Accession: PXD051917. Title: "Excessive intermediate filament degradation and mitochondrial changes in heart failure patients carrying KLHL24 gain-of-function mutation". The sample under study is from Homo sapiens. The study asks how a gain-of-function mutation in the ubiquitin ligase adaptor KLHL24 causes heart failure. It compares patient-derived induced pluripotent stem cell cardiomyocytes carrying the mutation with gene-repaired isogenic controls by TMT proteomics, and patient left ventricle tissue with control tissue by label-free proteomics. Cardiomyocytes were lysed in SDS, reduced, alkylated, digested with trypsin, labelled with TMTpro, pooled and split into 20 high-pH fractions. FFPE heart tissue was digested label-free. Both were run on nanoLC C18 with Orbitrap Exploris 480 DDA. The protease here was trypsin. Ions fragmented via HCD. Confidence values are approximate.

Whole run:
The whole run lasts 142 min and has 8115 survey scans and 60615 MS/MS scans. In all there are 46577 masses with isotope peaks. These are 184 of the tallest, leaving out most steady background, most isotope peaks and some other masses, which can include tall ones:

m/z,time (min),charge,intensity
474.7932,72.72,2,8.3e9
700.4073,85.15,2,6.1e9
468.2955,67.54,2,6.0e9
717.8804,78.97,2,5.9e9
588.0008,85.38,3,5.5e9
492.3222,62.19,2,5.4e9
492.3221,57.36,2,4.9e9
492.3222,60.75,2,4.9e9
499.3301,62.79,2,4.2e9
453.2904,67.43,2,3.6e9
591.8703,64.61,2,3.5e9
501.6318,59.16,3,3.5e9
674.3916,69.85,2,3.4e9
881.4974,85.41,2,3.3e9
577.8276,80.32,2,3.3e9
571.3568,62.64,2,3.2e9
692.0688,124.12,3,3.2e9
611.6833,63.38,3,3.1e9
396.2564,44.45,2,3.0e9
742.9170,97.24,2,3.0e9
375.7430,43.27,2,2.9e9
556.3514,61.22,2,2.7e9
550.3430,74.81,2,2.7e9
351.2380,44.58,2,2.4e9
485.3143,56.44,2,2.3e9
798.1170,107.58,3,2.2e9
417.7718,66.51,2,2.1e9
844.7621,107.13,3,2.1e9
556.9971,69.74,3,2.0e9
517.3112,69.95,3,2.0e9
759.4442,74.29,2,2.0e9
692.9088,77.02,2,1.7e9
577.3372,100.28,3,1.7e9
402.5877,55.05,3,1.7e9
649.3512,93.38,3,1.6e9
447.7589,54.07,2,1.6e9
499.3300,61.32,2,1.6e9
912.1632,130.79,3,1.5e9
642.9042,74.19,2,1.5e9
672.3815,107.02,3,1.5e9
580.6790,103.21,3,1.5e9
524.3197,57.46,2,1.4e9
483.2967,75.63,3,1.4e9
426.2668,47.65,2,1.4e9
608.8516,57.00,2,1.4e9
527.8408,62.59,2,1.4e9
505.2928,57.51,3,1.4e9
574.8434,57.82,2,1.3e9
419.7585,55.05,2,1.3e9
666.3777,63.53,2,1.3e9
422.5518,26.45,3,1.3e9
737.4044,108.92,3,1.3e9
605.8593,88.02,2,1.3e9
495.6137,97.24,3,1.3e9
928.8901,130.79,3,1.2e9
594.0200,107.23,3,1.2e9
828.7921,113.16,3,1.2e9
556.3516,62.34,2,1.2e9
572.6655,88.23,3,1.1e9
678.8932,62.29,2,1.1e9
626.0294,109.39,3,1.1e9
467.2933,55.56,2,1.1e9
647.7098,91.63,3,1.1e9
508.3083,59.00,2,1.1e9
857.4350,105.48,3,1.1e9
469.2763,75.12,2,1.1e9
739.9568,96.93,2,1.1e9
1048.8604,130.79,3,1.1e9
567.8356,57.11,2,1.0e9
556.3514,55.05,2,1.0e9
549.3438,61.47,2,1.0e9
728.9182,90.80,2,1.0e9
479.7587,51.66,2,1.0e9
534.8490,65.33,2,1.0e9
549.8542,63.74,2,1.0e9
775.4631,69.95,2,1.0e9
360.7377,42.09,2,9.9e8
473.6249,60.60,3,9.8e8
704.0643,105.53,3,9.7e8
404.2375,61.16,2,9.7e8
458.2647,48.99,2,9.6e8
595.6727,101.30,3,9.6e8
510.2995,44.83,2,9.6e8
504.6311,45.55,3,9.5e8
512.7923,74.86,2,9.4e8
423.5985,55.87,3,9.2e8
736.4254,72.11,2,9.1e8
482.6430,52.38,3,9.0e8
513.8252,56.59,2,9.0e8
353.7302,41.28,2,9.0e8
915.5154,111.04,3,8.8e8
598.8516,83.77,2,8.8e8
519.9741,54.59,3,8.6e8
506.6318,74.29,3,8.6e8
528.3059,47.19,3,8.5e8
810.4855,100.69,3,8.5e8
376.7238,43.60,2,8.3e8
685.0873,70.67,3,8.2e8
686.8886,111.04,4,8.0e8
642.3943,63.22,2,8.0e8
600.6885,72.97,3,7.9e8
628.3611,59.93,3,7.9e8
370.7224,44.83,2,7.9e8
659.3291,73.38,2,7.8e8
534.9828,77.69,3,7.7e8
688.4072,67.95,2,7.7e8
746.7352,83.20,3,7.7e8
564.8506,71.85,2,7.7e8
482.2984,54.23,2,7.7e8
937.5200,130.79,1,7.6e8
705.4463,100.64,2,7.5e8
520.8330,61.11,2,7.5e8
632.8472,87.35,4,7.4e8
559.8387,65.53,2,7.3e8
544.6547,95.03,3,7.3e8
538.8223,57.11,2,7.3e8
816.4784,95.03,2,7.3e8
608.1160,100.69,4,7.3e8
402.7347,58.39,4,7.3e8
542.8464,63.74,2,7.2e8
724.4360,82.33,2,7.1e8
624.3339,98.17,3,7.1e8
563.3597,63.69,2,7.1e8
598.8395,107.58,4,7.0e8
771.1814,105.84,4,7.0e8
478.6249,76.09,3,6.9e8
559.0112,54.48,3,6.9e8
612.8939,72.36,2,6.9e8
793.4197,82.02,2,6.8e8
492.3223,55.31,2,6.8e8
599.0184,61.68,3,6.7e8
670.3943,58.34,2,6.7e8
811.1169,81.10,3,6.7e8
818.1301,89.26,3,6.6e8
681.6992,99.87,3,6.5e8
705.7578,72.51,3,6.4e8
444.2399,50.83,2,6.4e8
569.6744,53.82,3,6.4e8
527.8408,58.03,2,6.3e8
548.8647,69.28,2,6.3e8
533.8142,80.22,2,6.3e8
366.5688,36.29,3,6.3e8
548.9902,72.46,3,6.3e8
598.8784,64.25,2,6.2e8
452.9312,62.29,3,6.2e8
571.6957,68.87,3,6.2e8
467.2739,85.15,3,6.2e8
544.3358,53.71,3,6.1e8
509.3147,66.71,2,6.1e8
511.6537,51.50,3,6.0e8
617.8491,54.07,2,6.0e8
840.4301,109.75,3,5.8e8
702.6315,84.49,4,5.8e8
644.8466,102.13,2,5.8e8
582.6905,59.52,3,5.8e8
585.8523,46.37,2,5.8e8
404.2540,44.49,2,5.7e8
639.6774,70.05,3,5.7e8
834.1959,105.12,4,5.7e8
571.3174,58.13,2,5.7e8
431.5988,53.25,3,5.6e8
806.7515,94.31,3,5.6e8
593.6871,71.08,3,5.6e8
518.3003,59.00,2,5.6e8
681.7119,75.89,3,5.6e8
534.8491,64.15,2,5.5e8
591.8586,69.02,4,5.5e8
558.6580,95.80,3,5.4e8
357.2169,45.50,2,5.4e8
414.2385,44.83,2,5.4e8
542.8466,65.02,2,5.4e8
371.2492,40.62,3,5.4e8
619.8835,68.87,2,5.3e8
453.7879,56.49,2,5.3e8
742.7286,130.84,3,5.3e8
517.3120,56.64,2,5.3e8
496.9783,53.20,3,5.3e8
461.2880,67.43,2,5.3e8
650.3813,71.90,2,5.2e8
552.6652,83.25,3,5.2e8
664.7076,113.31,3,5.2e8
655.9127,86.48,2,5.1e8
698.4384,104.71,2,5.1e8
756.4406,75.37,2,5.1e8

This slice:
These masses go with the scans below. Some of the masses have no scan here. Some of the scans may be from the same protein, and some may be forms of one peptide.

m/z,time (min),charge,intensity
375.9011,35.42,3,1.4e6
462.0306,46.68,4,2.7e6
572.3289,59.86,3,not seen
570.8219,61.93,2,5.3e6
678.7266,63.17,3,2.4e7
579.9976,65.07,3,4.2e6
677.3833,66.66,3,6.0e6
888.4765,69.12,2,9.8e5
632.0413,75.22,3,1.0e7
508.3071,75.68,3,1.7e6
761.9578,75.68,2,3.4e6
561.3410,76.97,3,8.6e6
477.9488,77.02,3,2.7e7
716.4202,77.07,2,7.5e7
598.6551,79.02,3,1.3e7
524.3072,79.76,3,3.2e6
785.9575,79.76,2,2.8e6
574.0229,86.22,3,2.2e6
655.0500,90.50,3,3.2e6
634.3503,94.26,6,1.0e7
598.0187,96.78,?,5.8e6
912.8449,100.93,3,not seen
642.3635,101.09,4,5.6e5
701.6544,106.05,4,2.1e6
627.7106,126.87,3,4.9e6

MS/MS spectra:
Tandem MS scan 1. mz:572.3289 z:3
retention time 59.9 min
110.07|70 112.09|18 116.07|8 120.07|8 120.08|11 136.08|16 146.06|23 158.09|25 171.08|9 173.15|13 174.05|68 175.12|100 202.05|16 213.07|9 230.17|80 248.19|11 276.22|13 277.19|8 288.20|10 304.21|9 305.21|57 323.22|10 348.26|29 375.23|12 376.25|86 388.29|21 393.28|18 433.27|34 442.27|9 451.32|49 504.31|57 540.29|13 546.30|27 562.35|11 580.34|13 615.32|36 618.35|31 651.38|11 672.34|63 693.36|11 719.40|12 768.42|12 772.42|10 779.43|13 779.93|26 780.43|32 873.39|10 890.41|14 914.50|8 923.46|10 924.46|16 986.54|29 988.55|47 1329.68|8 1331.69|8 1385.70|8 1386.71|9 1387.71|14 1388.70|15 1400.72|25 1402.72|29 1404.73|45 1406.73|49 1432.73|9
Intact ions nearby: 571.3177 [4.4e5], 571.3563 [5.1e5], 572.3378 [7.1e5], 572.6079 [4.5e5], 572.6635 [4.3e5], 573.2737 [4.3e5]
What each peak is: 175.12 (y1), 304.21 (y2^2), 433.27 (b1), 580.34 (b2), 651.38 (b3), 158.09 (y1-NH3), 112.09 (immonium R-NH3), 120.08 (immonium F), 305.21 (tag ion)
Leading candidate: (tmtpro)-QFAAQEEK(tmtpro)R
Est. probability: 0.90
Competing matches: none in contention

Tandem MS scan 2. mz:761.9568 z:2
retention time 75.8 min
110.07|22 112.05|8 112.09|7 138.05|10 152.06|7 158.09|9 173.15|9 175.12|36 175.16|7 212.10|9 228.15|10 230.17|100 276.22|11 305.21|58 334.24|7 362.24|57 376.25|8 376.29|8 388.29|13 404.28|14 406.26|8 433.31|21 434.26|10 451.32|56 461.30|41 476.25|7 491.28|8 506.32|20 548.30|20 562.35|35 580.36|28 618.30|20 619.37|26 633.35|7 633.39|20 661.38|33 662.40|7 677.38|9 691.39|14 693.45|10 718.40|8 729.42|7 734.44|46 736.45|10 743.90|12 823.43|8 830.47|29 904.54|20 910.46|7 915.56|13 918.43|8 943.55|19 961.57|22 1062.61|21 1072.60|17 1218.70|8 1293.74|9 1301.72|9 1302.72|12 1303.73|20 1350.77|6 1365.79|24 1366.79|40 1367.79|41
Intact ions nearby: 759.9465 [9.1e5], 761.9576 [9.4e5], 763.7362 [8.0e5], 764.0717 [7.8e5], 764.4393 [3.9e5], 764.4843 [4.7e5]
What each peak is: 451.32 (y1), 580.36 (y2), 693.45 (y3), 904.54 (y5), 961.57 (y6), 1062.61 (y7), 362.24 (b1), 461.30 (b2), 562.35 (b3), 619.37 (b4), 830.47 (b6), 943.55 (b7), 1072.60 (b8), 334.24 (a1), 433.31 (a2), 915.56 (a7), 305.21 (tag ion)
Leading candidate: (tmtpro)-GVTGPNIEK(tmtpro)
Est. probability: 0.99
Competing matches: none in contention

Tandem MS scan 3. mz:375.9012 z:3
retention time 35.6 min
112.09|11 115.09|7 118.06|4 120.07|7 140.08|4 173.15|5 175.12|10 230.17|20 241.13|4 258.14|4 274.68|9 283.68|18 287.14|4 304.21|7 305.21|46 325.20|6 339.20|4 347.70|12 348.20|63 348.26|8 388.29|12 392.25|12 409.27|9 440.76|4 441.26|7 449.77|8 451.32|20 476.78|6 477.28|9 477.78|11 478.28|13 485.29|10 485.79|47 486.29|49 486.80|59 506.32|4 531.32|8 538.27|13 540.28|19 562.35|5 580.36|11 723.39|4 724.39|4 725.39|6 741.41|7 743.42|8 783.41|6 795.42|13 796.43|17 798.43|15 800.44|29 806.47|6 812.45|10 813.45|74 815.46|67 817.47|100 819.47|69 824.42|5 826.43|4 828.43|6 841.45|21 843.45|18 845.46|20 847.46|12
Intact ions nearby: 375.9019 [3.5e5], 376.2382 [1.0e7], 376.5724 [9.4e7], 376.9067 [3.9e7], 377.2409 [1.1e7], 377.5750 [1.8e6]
What each peak is: no ion series assigned
Leading candidate: unidentified

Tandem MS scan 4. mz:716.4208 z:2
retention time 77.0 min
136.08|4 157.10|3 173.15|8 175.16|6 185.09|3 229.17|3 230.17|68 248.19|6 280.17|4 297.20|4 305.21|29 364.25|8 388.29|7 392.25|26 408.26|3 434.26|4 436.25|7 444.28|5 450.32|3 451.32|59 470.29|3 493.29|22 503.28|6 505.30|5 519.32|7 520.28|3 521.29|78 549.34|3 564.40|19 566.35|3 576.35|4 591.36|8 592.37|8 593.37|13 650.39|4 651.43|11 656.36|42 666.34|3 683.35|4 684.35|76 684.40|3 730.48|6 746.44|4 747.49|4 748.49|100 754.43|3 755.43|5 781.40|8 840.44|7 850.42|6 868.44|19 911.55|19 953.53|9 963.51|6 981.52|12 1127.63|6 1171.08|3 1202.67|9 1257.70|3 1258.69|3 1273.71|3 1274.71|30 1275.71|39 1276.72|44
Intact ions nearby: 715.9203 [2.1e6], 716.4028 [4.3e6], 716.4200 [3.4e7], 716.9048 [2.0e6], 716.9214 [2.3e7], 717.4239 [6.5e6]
What each peak is: 451.32 (y1), 564.40 (y2), 651.43 (y3), 748.49 (y4), 911.55 (y5), 392.25 (b1), 521.29 (b2), 684.35 (b3), 781.40 (b4), 868.44 (b5), 981.52 (b6), 730.48 (y4-H2O), 503.28 (b2-H2O), 666.34 (b3-H2O), 850.42 (b5-H2O), 963.51 (b6-H2O), 364.25 (a1), 493.29 (a2), 656.36 (a3), 840.44 (a5), 953.53 (a6), 157.10 (internal PS-CO), 185.09 (internal PS), 136.08 (immonium Y), 305.21 (tag ion)
Leading candidate: (tmtpro)-SEYPSIK(tmtpro)
Est. probability: 0.99
Competing matches: none in contention

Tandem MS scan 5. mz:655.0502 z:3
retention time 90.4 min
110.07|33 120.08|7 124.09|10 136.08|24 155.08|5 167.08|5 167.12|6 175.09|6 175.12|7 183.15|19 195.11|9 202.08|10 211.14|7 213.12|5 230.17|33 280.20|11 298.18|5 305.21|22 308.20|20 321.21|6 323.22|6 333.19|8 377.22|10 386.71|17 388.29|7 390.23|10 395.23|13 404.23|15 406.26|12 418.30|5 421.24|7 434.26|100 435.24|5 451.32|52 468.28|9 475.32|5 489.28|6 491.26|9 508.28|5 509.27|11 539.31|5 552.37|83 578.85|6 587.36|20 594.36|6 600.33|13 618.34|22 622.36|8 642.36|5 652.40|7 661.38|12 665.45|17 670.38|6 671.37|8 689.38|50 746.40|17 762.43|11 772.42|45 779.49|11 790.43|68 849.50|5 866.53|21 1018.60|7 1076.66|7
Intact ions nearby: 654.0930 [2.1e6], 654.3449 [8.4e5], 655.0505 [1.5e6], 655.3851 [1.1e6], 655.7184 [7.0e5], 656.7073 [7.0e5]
What each peak is: 451.32 (y1), 552.37 (y2), 665.45 (y3), 779.49 (y4), 866.53 (y5), 1076.66 (y7), 587.36 (y8^2), 434.26 (b1), 618.34 (b3), 689.38 (b4), 790.43 (b5), 849.50 (y5-NH3), 578.85 (y8-NH3^2), 600.33 (b3-H2O), 671.37 (b4-H2O), 772.42 (b5-H2O), 406.26 (a1), 661.38 (a4), 762.43 (a5), 167.12 (internal PP-CO), 183.15 (internal PI-CO), 195.11 (internal PP), 202.08 (internal SN), 211.14 (internal PI), 298.18 (internal PIS), 308.20 (internal PPI), 395.23 (internal PPIS), 509.27 (internal PPISN), 622.36 (internal PPISNL), 305.21 (tag ion)
Leading candidate: (tmtpro)-EPSATPPISNLTK(tmtpro)
Est. probability: 0.99
Competing matches: none in contention

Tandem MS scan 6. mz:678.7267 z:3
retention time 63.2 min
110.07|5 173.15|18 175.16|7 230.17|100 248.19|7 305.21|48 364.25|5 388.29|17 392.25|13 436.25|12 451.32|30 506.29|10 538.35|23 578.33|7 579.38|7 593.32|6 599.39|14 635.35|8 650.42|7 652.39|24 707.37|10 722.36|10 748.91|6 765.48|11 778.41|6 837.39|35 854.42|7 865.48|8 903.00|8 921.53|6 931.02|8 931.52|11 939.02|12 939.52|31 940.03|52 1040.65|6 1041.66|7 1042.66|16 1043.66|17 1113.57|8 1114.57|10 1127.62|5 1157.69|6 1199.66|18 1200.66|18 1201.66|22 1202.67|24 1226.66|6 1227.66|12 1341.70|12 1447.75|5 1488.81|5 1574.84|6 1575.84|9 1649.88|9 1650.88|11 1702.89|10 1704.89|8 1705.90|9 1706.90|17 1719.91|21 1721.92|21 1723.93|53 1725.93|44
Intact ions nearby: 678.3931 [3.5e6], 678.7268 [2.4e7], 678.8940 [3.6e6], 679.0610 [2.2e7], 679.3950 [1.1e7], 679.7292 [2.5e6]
What each peak is: 451.32 (y1), 538.35 (y2), 652.39 (y3), 765.48 (y4), 599.39 (y5^2), 392.25 (b1), 506.29 (b2), 593.32 (b3), 722.36 (b4), 837.39 (b5), 635.35 (b6^2), 748.91 (b8^2), 364.25 (a1), 305.21 (tag ion)
Leading candidate: (tmtpro)-SNSEDK(tmtpro)LNSK(tmtpro)
Est. probability: 0.99
Competing matches: none in contention
Likely interfering peptide: (tmtpro)-MAAEAQK(tmtpro), 2+, precursor 678.89. Ions: 578.33 (b3), 579.38 (y2), 650.42 (y3), 707.37 (b4), 778.41 (b5), 921.53 (y6)

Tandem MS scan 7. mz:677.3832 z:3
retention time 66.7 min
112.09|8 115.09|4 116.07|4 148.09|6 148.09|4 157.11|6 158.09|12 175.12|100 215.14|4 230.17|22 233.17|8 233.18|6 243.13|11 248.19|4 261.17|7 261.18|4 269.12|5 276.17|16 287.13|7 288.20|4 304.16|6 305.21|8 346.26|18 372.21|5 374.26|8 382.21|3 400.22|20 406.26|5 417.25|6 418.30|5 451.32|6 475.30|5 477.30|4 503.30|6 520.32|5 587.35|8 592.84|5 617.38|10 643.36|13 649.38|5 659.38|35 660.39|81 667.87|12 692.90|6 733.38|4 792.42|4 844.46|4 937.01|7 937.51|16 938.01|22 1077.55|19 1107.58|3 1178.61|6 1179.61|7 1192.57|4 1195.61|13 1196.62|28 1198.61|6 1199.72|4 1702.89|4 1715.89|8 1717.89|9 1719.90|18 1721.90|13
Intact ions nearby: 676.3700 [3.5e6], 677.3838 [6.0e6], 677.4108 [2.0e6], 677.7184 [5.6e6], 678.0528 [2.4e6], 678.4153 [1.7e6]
What each peak is: 175.12 (y1), 276.17 (y2), 733.38 (y6), 1077.55 (y10), 1192.57 (y11), 406.26 (b1), 477.30 (b3^2), 592.84 (b6^2), 649.38 (b7^2), 692.90 (b8^2), 157.11 (y1-H2O), 158.09 (y1-NH3), 112.09 (immonium R-NH3), 305.21 (tag ion)
Leading candidate: (tmtpro)-TK(tmtpro)DSGSISLQETR
Est. probability: 0.99
Competing matches: none in contention

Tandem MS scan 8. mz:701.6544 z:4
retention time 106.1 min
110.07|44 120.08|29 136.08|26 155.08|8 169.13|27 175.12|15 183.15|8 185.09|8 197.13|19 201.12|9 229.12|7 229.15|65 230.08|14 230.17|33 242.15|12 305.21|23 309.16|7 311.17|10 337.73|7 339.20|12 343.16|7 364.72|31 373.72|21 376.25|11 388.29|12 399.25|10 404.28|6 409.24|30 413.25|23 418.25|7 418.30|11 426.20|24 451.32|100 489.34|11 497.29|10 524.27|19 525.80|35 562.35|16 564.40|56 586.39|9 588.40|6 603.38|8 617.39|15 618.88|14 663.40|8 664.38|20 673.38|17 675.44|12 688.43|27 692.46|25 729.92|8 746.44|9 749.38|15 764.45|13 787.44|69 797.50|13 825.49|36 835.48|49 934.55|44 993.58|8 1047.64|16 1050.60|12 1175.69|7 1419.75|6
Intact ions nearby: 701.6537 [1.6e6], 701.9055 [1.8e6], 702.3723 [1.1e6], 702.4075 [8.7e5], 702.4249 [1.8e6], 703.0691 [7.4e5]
What each peak is: 451.32 (y1), 564.40 (y2), 692.46 (y3), 418.30 (b1), 489.34 (b2), 617.39 (b3), 688.43 (b4), 825.49 (b5), 413.25 (b5^2), 993.58 (b7), 497.29 (b7^2), 1050.60 (b8), 525.80 (b8^2), 673.38 (b11^2), 729.92 (b12^2), 787.44 (b13^2), 675.44 (y3-NH3), 664.38 (b11-H2O^2), 797.50 (a5), 155.08 (internal GP), 169.13 (internal PV-CO), 197.13 (internal PV), 201.12 (internal LD-CO), 229.12 (internal LD), 230.08 (internal ND), 242.15 (internal LQ), 311.17 (internal PVN), 343.16 (internal NDL), 426.20 (internal DPVN), 524.27 (internal PPTLD), 110.07 (immonium H), 305.21 (tag ion)
Leading candidate: (tmtpro)-LAQAHPAGPPTLDPVNDLQLK(tmtpro)
Est. probability: 0.99
Competing matches: none in contention

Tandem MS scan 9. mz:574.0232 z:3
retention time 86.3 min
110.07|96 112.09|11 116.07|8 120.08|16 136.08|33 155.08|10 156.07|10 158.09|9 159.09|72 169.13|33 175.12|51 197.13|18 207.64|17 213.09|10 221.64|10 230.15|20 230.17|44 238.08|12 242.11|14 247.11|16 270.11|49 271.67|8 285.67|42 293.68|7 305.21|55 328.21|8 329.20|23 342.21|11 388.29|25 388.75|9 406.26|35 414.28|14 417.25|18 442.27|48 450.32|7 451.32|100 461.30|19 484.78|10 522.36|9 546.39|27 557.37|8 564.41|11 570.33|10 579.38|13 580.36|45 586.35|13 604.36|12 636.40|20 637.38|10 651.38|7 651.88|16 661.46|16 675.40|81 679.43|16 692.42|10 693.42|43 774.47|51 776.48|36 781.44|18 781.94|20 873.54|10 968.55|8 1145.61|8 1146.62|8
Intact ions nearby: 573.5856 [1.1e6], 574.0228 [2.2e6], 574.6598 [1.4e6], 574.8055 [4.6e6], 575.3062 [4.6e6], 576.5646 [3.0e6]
What each peak is: 451.32 (y1), 580.36 (y2), 679.43 (y3), 776.48 (y4), 388.75 (y4^2), 406.26 (b1), 604.36 (b3), 675.40 (b4), 774.47 (b5), 873.54 (b6), 586.35 (b3-H2O), 305.21 (tag ion)
Leading candidate: (tmtpro)-TPTAVVAPVEK(tmtpro)
Est. probability: 0.99
Competing matches: none in contention

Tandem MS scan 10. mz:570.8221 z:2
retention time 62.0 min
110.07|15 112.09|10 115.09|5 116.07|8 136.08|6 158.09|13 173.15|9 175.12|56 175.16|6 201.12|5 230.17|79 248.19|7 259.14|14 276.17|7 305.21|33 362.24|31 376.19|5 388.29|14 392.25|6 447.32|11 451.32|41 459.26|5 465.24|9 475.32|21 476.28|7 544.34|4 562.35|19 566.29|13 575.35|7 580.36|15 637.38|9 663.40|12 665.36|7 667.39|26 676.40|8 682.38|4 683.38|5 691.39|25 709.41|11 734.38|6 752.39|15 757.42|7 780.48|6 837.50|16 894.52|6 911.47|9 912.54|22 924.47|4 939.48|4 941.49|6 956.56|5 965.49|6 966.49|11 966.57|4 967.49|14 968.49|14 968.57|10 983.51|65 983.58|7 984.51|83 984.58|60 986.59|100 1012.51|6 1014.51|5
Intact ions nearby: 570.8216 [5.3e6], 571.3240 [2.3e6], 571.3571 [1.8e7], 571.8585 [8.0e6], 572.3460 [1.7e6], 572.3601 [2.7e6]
What each peak is: 175.12 (y1), 276.17 (y2), 476.28 (y4), 575.35 (y5), 676.40 (y6), 465.24 (b1), 566.29 (b2), 665.36 (b3), 752.39 (b4), 158.09 (y1-NH3), 259.14 (y2-NH3), 459.26 (y4-NH3), 734.38 (b4-H2O), 112.09 (immonium R-NH3), 305.21 (tag ion)
Leading candidate: (tmtpro)-C(cam)TVSLTR
Est. probability: 0.99
Competing matches: none in contention

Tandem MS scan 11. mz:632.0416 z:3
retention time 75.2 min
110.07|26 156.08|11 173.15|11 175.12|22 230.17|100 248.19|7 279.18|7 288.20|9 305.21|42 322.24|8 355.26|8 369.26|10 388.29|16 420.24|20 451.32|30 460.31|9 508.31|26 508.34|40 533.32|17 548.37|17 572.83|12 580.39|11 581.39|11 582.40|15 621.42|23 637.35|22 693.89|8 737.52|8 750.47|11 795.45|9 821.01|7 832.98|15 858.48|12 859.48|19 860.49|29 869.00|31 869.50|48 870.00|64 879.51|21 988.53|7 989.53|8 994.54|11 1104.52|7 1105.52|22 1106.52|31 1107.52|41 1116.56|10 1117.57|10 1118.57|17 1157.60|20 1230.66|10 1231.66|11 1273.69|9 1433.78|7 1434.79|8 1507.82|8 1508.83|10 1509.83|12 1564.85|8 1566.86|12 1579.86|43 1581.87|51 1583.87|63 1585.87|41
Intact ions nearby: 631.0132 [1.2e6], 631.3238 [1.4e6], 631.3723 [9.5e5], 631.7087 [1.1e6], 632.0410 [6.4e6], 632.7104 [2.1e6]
What each peak is: 451.32 (y1), 508.34 (y2), 621.42 (y3), 750.47 (y4), 879.51 (y5), 994.54 (y6), 1157.60 (y7), 737.52 (b1), 369.26 (b1^2), 508.31 (b3^2), 572.83 (b4^2), 1273.69 (b5), 637.35 (b5^2), 693.89 (b6^2), 305.21 (tag ion)
Leading candidate: (tmtpro)-K(tmtpro)YDEELGK(tmtpro)
Est. probability: 0.99
Competing matches: none in contention

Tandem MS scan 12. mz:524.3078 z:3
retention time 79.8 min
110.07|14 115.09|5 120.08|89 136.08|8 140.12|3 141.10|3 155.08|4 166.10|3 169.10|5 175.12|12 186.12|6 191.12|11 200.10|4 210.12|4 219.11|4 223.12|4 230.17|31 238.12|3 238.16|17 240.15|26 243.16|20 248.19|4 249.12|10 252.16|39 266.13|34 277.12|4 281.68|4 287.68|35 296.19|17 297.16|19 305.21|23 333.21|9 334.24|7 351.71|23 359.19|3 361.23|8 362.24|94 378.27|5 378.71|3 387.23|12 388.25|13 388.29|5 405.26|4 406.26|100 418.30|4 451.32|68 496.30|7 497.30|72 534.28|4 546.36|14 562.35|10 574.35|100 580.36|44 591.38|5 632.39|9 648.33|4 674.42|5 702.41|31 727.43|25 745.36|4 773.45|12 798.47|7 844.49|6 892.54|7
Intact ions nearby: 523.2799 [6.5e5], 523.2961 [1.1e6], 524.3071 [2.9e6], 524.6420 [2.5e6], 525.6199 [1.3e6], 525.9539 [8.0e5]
What each peak is: 451.32 (y1), 580.36 (y2), 727.43 (y3), 798.47 (y4), 406.26 (b1), 574.35 (b3), 702.41 (b4), 773.45 (b5), 844.49 (b6), 562.35 (y2-H2O), 281.68 (y2-H2O^2), 378.27 (a1), 546.36 (a3), 674.42 (a4), 141.10 (internal PA-CO), 169.10 (internal PA), 191.12 (internal AF-CO), 200.10 (internal AQ), 219.11 (internal AF), 249.12 (internal FE-CO), 277.12 (internal FE), 297.16 (internal PAQ), 120.08 (immonium F), 305.21 (tag ion)
Leading candidate: (tmtpro)-TPAQAAFEK(tmtpro)
Est. probability: 0.99
Competing matches: none in contention

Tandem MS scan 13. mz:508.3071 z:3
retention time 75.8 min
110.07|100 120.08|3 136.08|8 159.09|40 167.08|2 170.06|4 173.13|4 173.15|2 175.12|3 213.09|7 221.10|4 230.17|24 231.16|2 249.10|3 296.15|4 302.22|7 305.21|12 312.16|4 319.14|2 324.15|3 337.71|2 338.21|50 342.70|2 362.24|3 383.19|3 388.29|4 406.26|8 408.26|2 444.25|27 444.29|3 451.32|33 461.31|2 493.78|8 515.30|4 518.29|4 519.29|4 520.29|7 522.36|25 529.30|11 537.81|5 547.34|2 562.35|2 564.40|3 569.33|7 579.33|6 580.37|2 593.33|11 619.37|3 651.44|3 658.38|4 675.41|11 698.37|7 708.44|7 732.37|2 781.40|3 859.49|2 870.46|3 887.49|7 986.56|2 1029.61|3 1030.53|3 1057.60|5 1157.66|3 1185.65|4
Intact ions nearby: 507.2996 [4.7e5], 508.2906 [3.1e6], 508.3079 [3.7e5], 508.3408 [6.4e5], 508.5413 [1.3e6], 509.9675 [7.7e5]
The same neutral mass as scan 2, at another charge and at about the same time. Recurring here: scan 2's b1, b2, b3, b4, y1 and y2.
What each peak is: 451.32 (y1), 580.37 (y2), 362.24 (b1), 461.31 (b2), 562.35 (b3), 619.37 (b4), 305.21 (tag ion)
Leading candidate: (tmtpro)-GVTGPNIEK(tmtpro)
Est. probability: 0.90
Competing matches: none in contention
Likely interfering peptide: (tmtpro)-RVDPDVAQHWAK(tmtpro), 4+, precursor 508.29. Ions: 522.36 (y2), 675.41 (b3), 708.44 (y3), 887.49 (b5), 986.56 (b6), 1057.60 (b7), 1185.65 (b8)

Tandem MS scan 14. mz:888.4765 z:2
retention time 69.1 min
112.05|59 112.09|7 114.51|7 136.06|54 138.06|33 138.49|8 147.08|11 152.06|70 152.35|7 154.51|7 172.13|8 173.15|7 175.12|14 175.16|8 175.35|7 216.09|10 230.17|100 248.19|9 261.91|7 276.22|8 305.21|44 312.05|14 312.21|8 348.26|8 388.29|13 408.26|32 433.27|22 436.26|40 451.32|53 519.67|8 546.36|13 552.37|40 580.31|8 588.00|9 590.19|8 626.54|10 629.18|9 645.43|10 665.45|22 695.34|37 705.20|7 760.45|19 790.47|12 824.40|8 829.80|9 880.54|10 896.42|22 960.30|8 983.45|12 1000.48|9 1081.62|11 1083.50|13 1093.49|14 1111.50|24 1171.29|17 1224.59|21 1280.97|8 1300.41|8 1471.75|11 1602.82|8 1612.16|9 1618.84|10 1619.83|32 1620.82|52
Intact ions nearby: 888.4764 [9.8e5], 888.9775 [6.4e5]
What each peak is: 451.32 (y1), 552.37 (y2), 665.45 (y3), 880.54 (y5), 1081.62 (y7), 436.26 (b1), 580.31 (b3), 695.34 (b4), 896.42 (b6), 983.45 (b7), 1111.50 (b8), 1224.59 (b9), 1093.49 (b8-H2O), 408.26 (a1), 1083.50 (a8), 305.21 (tag ion)
Leading candidate: (tmtpro)-MSGDNSSQLTK(tmtpro)
Est. probability: 0.99
Competing matches: none in contention

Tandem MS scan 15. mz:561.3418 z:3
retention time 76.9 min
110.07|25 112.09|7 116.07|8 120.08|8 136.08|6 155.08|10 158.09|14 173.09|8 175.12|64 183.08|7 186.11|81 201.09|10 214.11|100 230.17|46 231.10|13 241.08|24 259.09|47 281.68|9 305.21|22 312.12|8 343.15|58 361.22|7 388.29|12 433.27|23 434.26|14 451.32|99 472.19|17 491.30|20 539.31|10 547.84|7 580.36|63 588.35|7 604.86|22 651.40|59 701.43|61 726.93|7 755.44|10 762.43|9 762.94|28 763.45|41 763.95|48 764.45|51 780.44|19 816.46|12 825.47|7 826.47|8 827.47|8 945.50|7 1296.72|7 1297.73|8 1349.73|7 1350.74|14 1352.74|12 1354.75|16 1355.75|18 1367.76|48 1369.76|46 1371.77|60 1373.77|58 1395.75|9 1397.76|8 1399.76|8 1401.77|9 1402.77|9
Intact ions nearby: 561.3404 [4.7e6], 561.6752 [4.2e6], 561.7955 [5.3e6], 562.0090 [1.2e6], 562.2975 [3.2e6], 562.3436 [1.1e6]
What each peak is: 175.12 (y1), 361.22 (y3), 588.35 (y5), 701.43 (y6), 816.46 (y7), 945.50 (y8), 491.30 (b3^2), 547.84 (b4^2), 604.86 (b5^2), 158.09 (y1-NH3), 112.09 (immonium R-NH3), 305.21 (tag ion)
Leading candidate: (tmtpro)-K(tmtpro)EDINLSVR
Est. probability: 0.90
Competing matches: none in contention

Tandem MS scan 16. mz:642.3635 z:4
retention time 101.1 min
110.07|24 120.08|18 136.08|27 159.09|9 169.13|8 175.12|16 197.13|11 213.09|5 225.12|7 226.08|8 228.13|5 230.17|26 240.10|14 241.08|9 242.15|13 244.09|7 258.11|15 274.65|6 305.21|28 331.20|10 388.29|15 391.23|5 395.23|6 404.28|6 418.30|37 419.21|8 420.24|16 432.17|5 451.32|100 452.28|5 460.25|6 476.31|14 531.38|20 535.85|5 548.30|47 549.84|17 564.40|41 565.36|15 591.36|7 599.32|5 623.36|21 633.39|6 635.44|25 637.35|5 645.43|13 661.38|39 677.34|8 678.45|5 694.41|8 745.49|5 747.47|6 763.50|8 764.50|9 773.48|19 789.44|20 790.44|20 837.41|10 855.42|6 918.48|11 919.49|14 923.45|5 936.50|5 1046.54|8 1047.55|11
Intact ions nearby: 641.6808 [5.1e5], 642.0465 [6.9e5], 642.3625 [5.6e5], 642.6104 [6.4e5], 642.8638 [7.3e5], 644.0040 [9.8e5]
What each peak is: 451.32 (y1), 564.40 (y2), 678.45 (y3), 418.30 (b1), 531.38 (b2), 645.43 (b3), 773.48 (b4), 745.49 (a4), 432.17 (internal STNE), 305.21 (tag ion)
Leading candidate: (tmtpro)-IINQISTNEIQSDQNLK(tmtpro)
Est. probability: 0.90
Competing matches: none in contention
Likely interfering peptide: (tmtpro)-DQLQEQLQALK(tmtpro), 3+, precursor 641.38. Ions: 548.30 (b2), 635.44 (y3), 661.38 (b3), 763.50 (y4), 789.44 (b4), 918.48 (b5), 1046.54 (b6)

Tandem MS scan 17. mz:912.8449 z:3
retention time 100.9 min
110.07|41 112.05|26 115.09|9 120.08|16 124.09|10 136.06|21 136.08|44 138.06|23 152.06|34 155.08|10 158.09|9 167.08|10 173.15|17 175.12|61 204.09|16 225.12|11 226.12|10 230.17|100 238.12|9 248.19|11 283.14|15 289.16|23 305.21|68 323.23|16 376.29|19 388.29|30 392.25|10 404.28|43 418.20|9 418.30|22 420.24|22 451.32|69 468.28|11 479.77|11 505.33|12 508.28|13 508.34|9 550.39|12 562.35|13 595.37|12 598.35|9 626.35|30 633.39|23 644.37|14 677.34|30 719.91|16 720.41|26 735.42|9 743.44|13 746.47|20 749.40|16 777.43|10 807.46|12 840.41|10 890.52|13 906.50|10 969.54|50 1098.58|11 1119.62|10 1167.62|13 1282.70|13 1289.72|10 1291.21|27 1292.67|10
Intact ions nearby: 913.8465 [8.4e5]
What each peak is: 175.12 (y1), 289.16 (y2), 418.20 (y3), 644.37 (y5), 743.44 (y6), 969.54 (y8), 1098.58 (y9), 404.28 (b1), 505.33 (b2), 562.35 (b3), 633.39 (b4), 746.47 (b5), 906.50 (b6), 1119.62 (b8), 158.09 (y1-NH3), 376.29 (a1), 305.21 (tag ion)
Leading candidate: (tmtpro)-VTGAIC(cam)VNSK(tmtpro)EPEVLLENR
Est. probability: 0.99
Competing matches: none in contention

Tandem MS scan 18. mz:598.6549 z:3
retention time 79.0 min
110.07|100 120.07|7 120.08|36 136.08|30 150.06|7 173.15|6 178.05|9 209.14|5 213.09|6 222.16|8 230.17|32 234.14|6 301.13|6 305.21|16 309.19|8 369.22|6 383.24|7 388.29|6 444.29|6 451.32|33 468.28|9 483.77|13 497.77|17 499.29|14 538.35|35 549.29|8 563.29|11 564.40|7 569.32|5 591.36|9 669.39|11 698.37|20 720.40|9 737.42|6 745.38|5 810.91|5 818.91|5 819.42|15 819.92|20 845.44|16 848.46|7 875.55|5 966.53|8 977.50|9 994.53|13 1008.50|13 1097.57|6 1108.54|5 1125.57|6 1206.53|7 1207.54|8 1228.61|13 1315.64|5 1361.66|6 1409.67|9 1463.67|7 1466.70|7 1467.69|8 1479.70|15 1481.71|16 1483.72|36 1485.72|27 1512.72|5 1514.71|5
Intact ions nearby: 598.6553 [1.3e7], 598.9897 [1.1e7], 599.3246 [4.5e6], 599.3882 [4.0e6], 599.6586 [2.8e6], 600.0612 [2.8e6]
What each peak is: 451.32 (y1), 538.35 (y2), 669.39 (y3), 737.42 (b3), 369.22 (b3^2), 994.53 (b5), 497.77 (b5^2), 1125.57 (b6), 563.29 (b6^2), 1315.64 (y8-H2O), 591.36 (b2-NH3), 720.40 (b3-NH3), 848.46 (b4-NH3), 977.50 (b5-NH3), 1108.54 (b6-NH3), 966.53 (a5), 1097.57 (a6), 120.08 (immonium F), 305.21 (tag ion)
Leading candidate: (tmtpro)-RFEQEMMSK(tmtpro)
Est. probability: 0.99
Competing matches: none in contention

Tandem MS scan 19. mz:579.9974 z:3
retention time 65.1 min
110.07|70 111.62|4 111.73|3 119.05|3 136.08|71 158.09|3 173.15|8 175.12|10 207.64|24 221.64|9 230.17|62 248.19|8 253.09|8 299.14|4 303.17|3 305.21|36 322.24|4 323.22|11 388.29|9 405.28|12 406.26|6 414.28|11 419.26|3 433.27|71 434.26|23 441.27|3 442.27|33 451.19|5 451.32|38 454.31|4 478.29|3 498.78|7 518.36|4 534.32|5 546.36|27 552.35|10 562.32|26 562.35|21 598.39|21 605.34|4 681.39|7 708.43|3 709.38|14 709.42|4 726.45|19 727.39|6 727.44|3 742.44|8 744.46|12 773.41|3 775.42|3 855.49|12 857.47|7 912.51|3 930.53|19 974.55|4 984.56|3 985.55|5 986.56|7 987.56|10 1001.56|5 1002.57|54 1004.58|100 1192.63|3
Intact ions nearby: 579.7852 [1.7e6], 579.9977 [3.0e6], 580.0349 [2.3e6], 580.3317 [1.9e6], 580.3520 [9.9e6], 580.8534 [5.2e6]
What each peak is: 451.32 (y1), 742.44 (y3), 857.47 (y4), 1192.63 (y7), 433.27 (b1), 546.36 (b2), 744.46 (b4), 441.27 (b5^2), 498.78 (b6^2), 562.35 (y2-NH3), 726.45 (b4-H2O), 405.28 (a1), 518.36 (a2), 451.19 (internal PTHD), 110.07 (immonium H), 136.08 (immonium Y), 305.21 (tag ion)
Leading candidate: (tmtpro)-QIPTHDYQK(tmtpro)
Est. probability: 0.99
Competing matches: none in contention

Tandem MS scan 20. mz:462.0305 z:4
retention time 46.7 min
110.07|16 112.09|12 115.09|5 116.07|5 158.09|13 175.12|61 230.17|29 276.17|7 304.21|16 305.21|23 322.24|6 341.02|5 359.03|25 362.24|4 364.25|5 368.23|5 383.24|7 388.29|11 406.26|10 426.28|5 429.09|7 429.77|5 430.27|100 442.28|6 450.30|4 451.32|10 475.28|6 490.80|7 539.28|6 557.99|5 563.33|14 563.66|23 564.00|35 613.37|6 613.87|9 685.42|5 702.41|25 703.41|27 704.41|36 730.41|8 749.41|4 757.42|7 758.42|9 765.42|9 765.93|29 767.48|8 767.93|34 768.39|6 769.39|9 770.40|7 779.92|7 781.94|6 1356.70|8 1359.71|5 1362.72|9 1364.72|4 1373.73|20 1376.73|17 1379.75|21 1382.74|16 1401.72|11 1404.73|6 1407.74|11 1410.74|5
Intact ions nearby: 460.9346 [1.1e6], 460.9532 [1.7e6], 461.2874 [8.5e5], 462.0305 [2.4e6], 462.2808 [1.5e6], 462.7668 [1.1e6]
What each peak is: 175.12 (y1), 304.21 (y2^2), 426.28 (b2^2), 490.80 (b3^2), 158.09 (y1-NH3), 112.09 (immonium R-NH3), 305.21 (tag ion)
Leading candidate: (tmtpro)-K(tmtpro)NEEEK(tmtpro)R
Est. probability: 0.90
Competing matches: none in contention

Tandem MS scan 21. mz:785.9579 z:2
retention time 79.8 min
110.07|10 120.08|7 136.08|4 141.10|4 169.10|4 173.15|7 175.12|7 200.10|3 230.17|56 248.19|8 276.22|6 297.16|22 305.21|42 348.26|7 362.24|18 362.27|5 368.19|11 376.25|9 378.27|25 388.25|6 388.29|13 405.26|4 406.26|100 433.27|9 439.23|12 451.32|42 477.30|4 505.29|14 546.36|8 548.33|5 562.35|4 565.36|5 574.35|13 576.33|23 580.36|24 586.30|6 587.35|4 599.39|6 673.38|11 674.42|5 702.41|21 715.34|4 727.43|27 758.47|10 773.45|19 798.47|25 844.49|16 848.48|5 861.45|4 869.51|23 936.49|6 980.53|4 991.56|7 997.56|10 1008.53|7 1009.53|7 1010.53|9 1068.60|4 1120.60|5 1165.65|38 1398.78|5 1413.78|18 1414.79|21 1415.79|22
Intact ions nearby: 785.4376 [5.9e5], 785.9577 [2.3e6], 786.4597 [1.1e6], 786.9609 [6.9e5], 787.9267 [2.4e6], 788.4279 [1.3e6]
The same neutral mass as scan 12, at another charge and at about the same time. Recurring here: scan 12's b3, b4, b5, b6, y1, y2, y3 and y4.
What each peak is: 451.32 (y1), 580.36 (y2), 727.43 (y3), 798.47 (y4), 869.51 (y5), 997.56 (y6), 1068.60 (y7), 1165.65 (y8), 406.26 (b1), 574.35 (b3), 702.41 (b4), 773.45 (b5), 844.49 (b6), 991.56 (b7), 1120.60 (b8), 562.35 (y2-H2O), 980.53 (y6-NH3), 378.27 (a1), 546.36 (a3), 674.42 (a4), 141.10 (internal PA-CO), 169.10 (internal PA), 200.10 (internal AQ), 297.16 (internal PAQ), 368.19 (internal PAQA), 439.23 (internal PAQAA), 586.30 (internal PAQAAF), 120.08 (immonium F), 305.21 (tag ion)
Leading candidate: (tmtpro)-TPAQAAFEK(tmtpro)
Est. probability: 0.99
Competing matches: none in contention

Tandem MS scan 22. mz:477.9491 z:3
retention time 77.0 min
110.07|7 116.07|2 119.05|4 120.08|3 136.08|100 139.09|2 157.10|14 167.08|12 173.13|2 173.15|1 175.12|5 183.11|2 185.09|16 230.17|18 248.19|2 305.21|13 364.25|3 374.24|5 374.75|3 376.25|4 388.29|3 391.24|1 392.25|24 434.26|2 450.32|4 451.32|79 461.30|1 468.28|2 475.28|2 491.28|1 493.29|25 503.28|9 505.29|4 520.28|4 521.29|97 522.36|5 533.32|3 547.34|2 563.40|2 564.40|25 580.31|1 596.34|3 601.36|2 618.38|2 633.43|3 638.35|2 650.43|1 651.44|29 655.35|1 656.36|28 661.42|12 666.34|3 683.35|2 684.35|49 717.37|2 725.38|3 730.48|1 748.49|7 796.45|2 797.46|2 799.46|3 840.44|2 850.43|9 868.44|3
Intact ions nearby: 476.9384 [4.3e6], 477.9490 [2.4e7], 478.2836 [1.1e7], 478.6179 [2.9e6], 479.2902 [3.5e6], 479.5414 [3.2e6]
Same neutral mass as scan 4, in a different charge state and at about the same time. The peaks in common include that scan's b1, b2, b3, b5, y1, y2, y3 and y4.
What each peak is: 451.32 (y1), 564.40 (y2), 651.44 (y3), 748.49 (y4), 374.75 (y4^2), 392.25 (b1), 521.29 (b2), 684.35 (b3), 868.44 (b5), 633.43 (y3-H2O), 730.48 (y4-H2O), 503.28 (b2-H2O), 666.34 (b3-H2O), 850.43 (b5-H2O), 364.25 (a1), 493.29 (a2), 656.36 (a3), 840.44 (a5), 157.10 (internal PS-CO), 167.08 (internal PS-H2O), 185.09 (internal PS), 136.08 (immonium Y), 305.21 (tag ion)
Leading candidate: (tmtpro)-SEYPSIK(tmtpro)
Est. probability: 0.99
Competing matches: none in contention

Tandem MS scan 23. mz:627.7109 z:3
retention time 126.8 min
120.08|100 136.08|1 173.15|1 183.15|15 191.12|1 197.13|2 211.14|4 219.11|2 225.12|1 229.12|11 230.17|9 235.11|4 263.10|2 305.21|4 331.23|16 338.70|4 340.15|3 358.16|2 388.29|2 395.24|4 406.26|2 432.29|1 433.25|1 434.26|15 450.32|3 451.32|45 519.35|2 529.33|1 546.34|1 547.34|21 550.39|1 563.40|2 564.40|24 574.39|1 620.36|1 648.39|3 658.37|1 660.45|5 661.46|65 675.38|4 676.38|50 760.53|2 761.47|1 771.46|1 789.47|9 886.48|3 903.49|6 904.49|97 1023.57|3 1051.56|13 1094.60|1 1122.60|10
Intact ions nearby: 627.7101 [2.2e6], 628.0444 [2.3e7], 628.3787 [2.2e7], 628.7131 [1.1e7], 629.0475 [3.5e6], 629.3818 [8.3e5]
What each peak is: no ion series assigned
Leading candidate: no reliable match
Some peaks fit a peptide that may have been co-isolated: (tmtpro)-EIELDFAVPLK(tmtpro), 3+, precursor 628.04. Ions: 451.32 (y1), 547.34 (b2), 564.40 (y2), 661.46 (y3), 676.38 (b3), 760.53 (y4), 789.47 (b4), 904.49 (b5), 1051.56 (b6), 1122.60 (b7)

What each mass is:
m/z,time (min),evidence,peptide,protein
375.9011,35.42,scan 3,unassigned,-
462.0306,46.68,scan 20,(tmtpro)-K(tmtpro)NEEEK(tmtpro)R,FAM32A
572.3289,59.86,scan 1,(tmtpro)-QFAAQEEK(tmtpro)R,SLK
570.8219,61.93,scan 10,(tmtpro)-C(cam)TVSLTR,SPATS2L (or a close relative)
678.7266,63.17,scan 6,(tmtpro)-SNSEDK(tmtpro)LNSK(tmtpro),SLK
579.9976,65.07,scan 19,(tmtpro)-QIPTHDYQK(tmtpro),RNF167
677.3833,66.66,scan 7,(tmtpro)-TK(tmtpro)DSGSISLQETR,SLK
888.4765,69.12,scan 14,(tmtpro)-MSGDNSSQLTK(tmtpro),CLIP1
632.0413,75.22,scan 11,(tmtpro)-K(tmtpro)YDEELGK(tmtpro),SPATS2L (or a close relative)
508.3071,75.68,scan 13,(tmtpro)-GVTGPNIEK(tmtpro),SPATS2L
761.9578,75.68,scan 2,(tmtpro)-GVTGPNIEK(tmtpro),SPATS2L
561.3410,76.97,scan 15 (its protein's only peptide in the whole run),(tmtpro)-K(tmtpro)EDINLSVR,TRIP13 (rests on one peptide)
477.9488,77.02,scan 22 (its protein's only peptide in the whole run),(tmtpro)-SEYPSIK(tmtpro),NPC2 (rests on one peptide)
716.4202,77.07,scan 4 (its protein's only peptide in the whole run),(tmtpro)-SEYPSIK(tmtpro),NPC2 (rests on one peptide)
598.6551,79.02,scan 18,(tmtpro)-RFEQEMMSK(tmtpro),SLK
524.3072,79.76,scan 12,(tmtpro)-TPAQAAFEK(tmtpro),FAM32A
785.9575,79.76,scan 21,(tmtpro)-TPAQAAFEK(tmtpro),FAM32A
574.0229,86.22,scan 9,(tmtpro)-TPTAVVAPVEK(tmtpro),CLIP1
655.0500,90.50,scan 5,(tmtpro)-EPSATPPISNLTK(tmtpro),CLIP1
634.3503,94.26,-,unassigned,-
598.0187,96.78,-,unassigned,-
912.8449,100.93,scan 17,(tmtpro)-VTGAIC(cam)VNSK(tmtpro)EPEVLLENR,ANGPTL2
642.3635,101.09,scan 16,(tmtpro)-IINQISTNEIQSDQNLK(tmtpro),ANGPTL2
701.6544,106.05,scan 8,(tmtpro)-LAQAHPAGPPTLDPVNDLQLK(tmtpro),SKIC2
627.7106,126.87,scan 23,unassigned,-

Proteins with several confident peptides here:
- Scans 1, 6, 7 and 18: 4 peptides of STE20-like serine/threonine-protein kinase (SLK, Q9H2G2). These scans cover residues 370-379, 774-786, 862-870 and 1107-1115 of its 1235 residues.
- Scans 2, 10, 11 and 13: 3 peptides of Isoform 2 of SPATS2-like protein (SPATS2L, Q9NUQ6-2). These scans cover residues 146-154, 162-168 and 257-264 of its 489 residues. 2 of the peptides could also come from a close relative.
- Scans 5, 9 and 14: 3 peptides of CAP-Gly domain-containing linker protein 1 (CLIP1, P30622). These scans cover residues 25-35, 178-190 and 936-946 of its 1438 residues.
- Scans 12, 20 and 21: 2 peptides of Protein FAM32A (FAM32A, Q9Y421). These scans cover residues 46-52 and 59-67 of its 112 residues.
- Scans 16 and 17: 2 peptides of Angiopoietin-related protein 2 (ANGPTL2, Q9UKU9). These scans cover residues 65-83 and 233-249 of its 493 residues.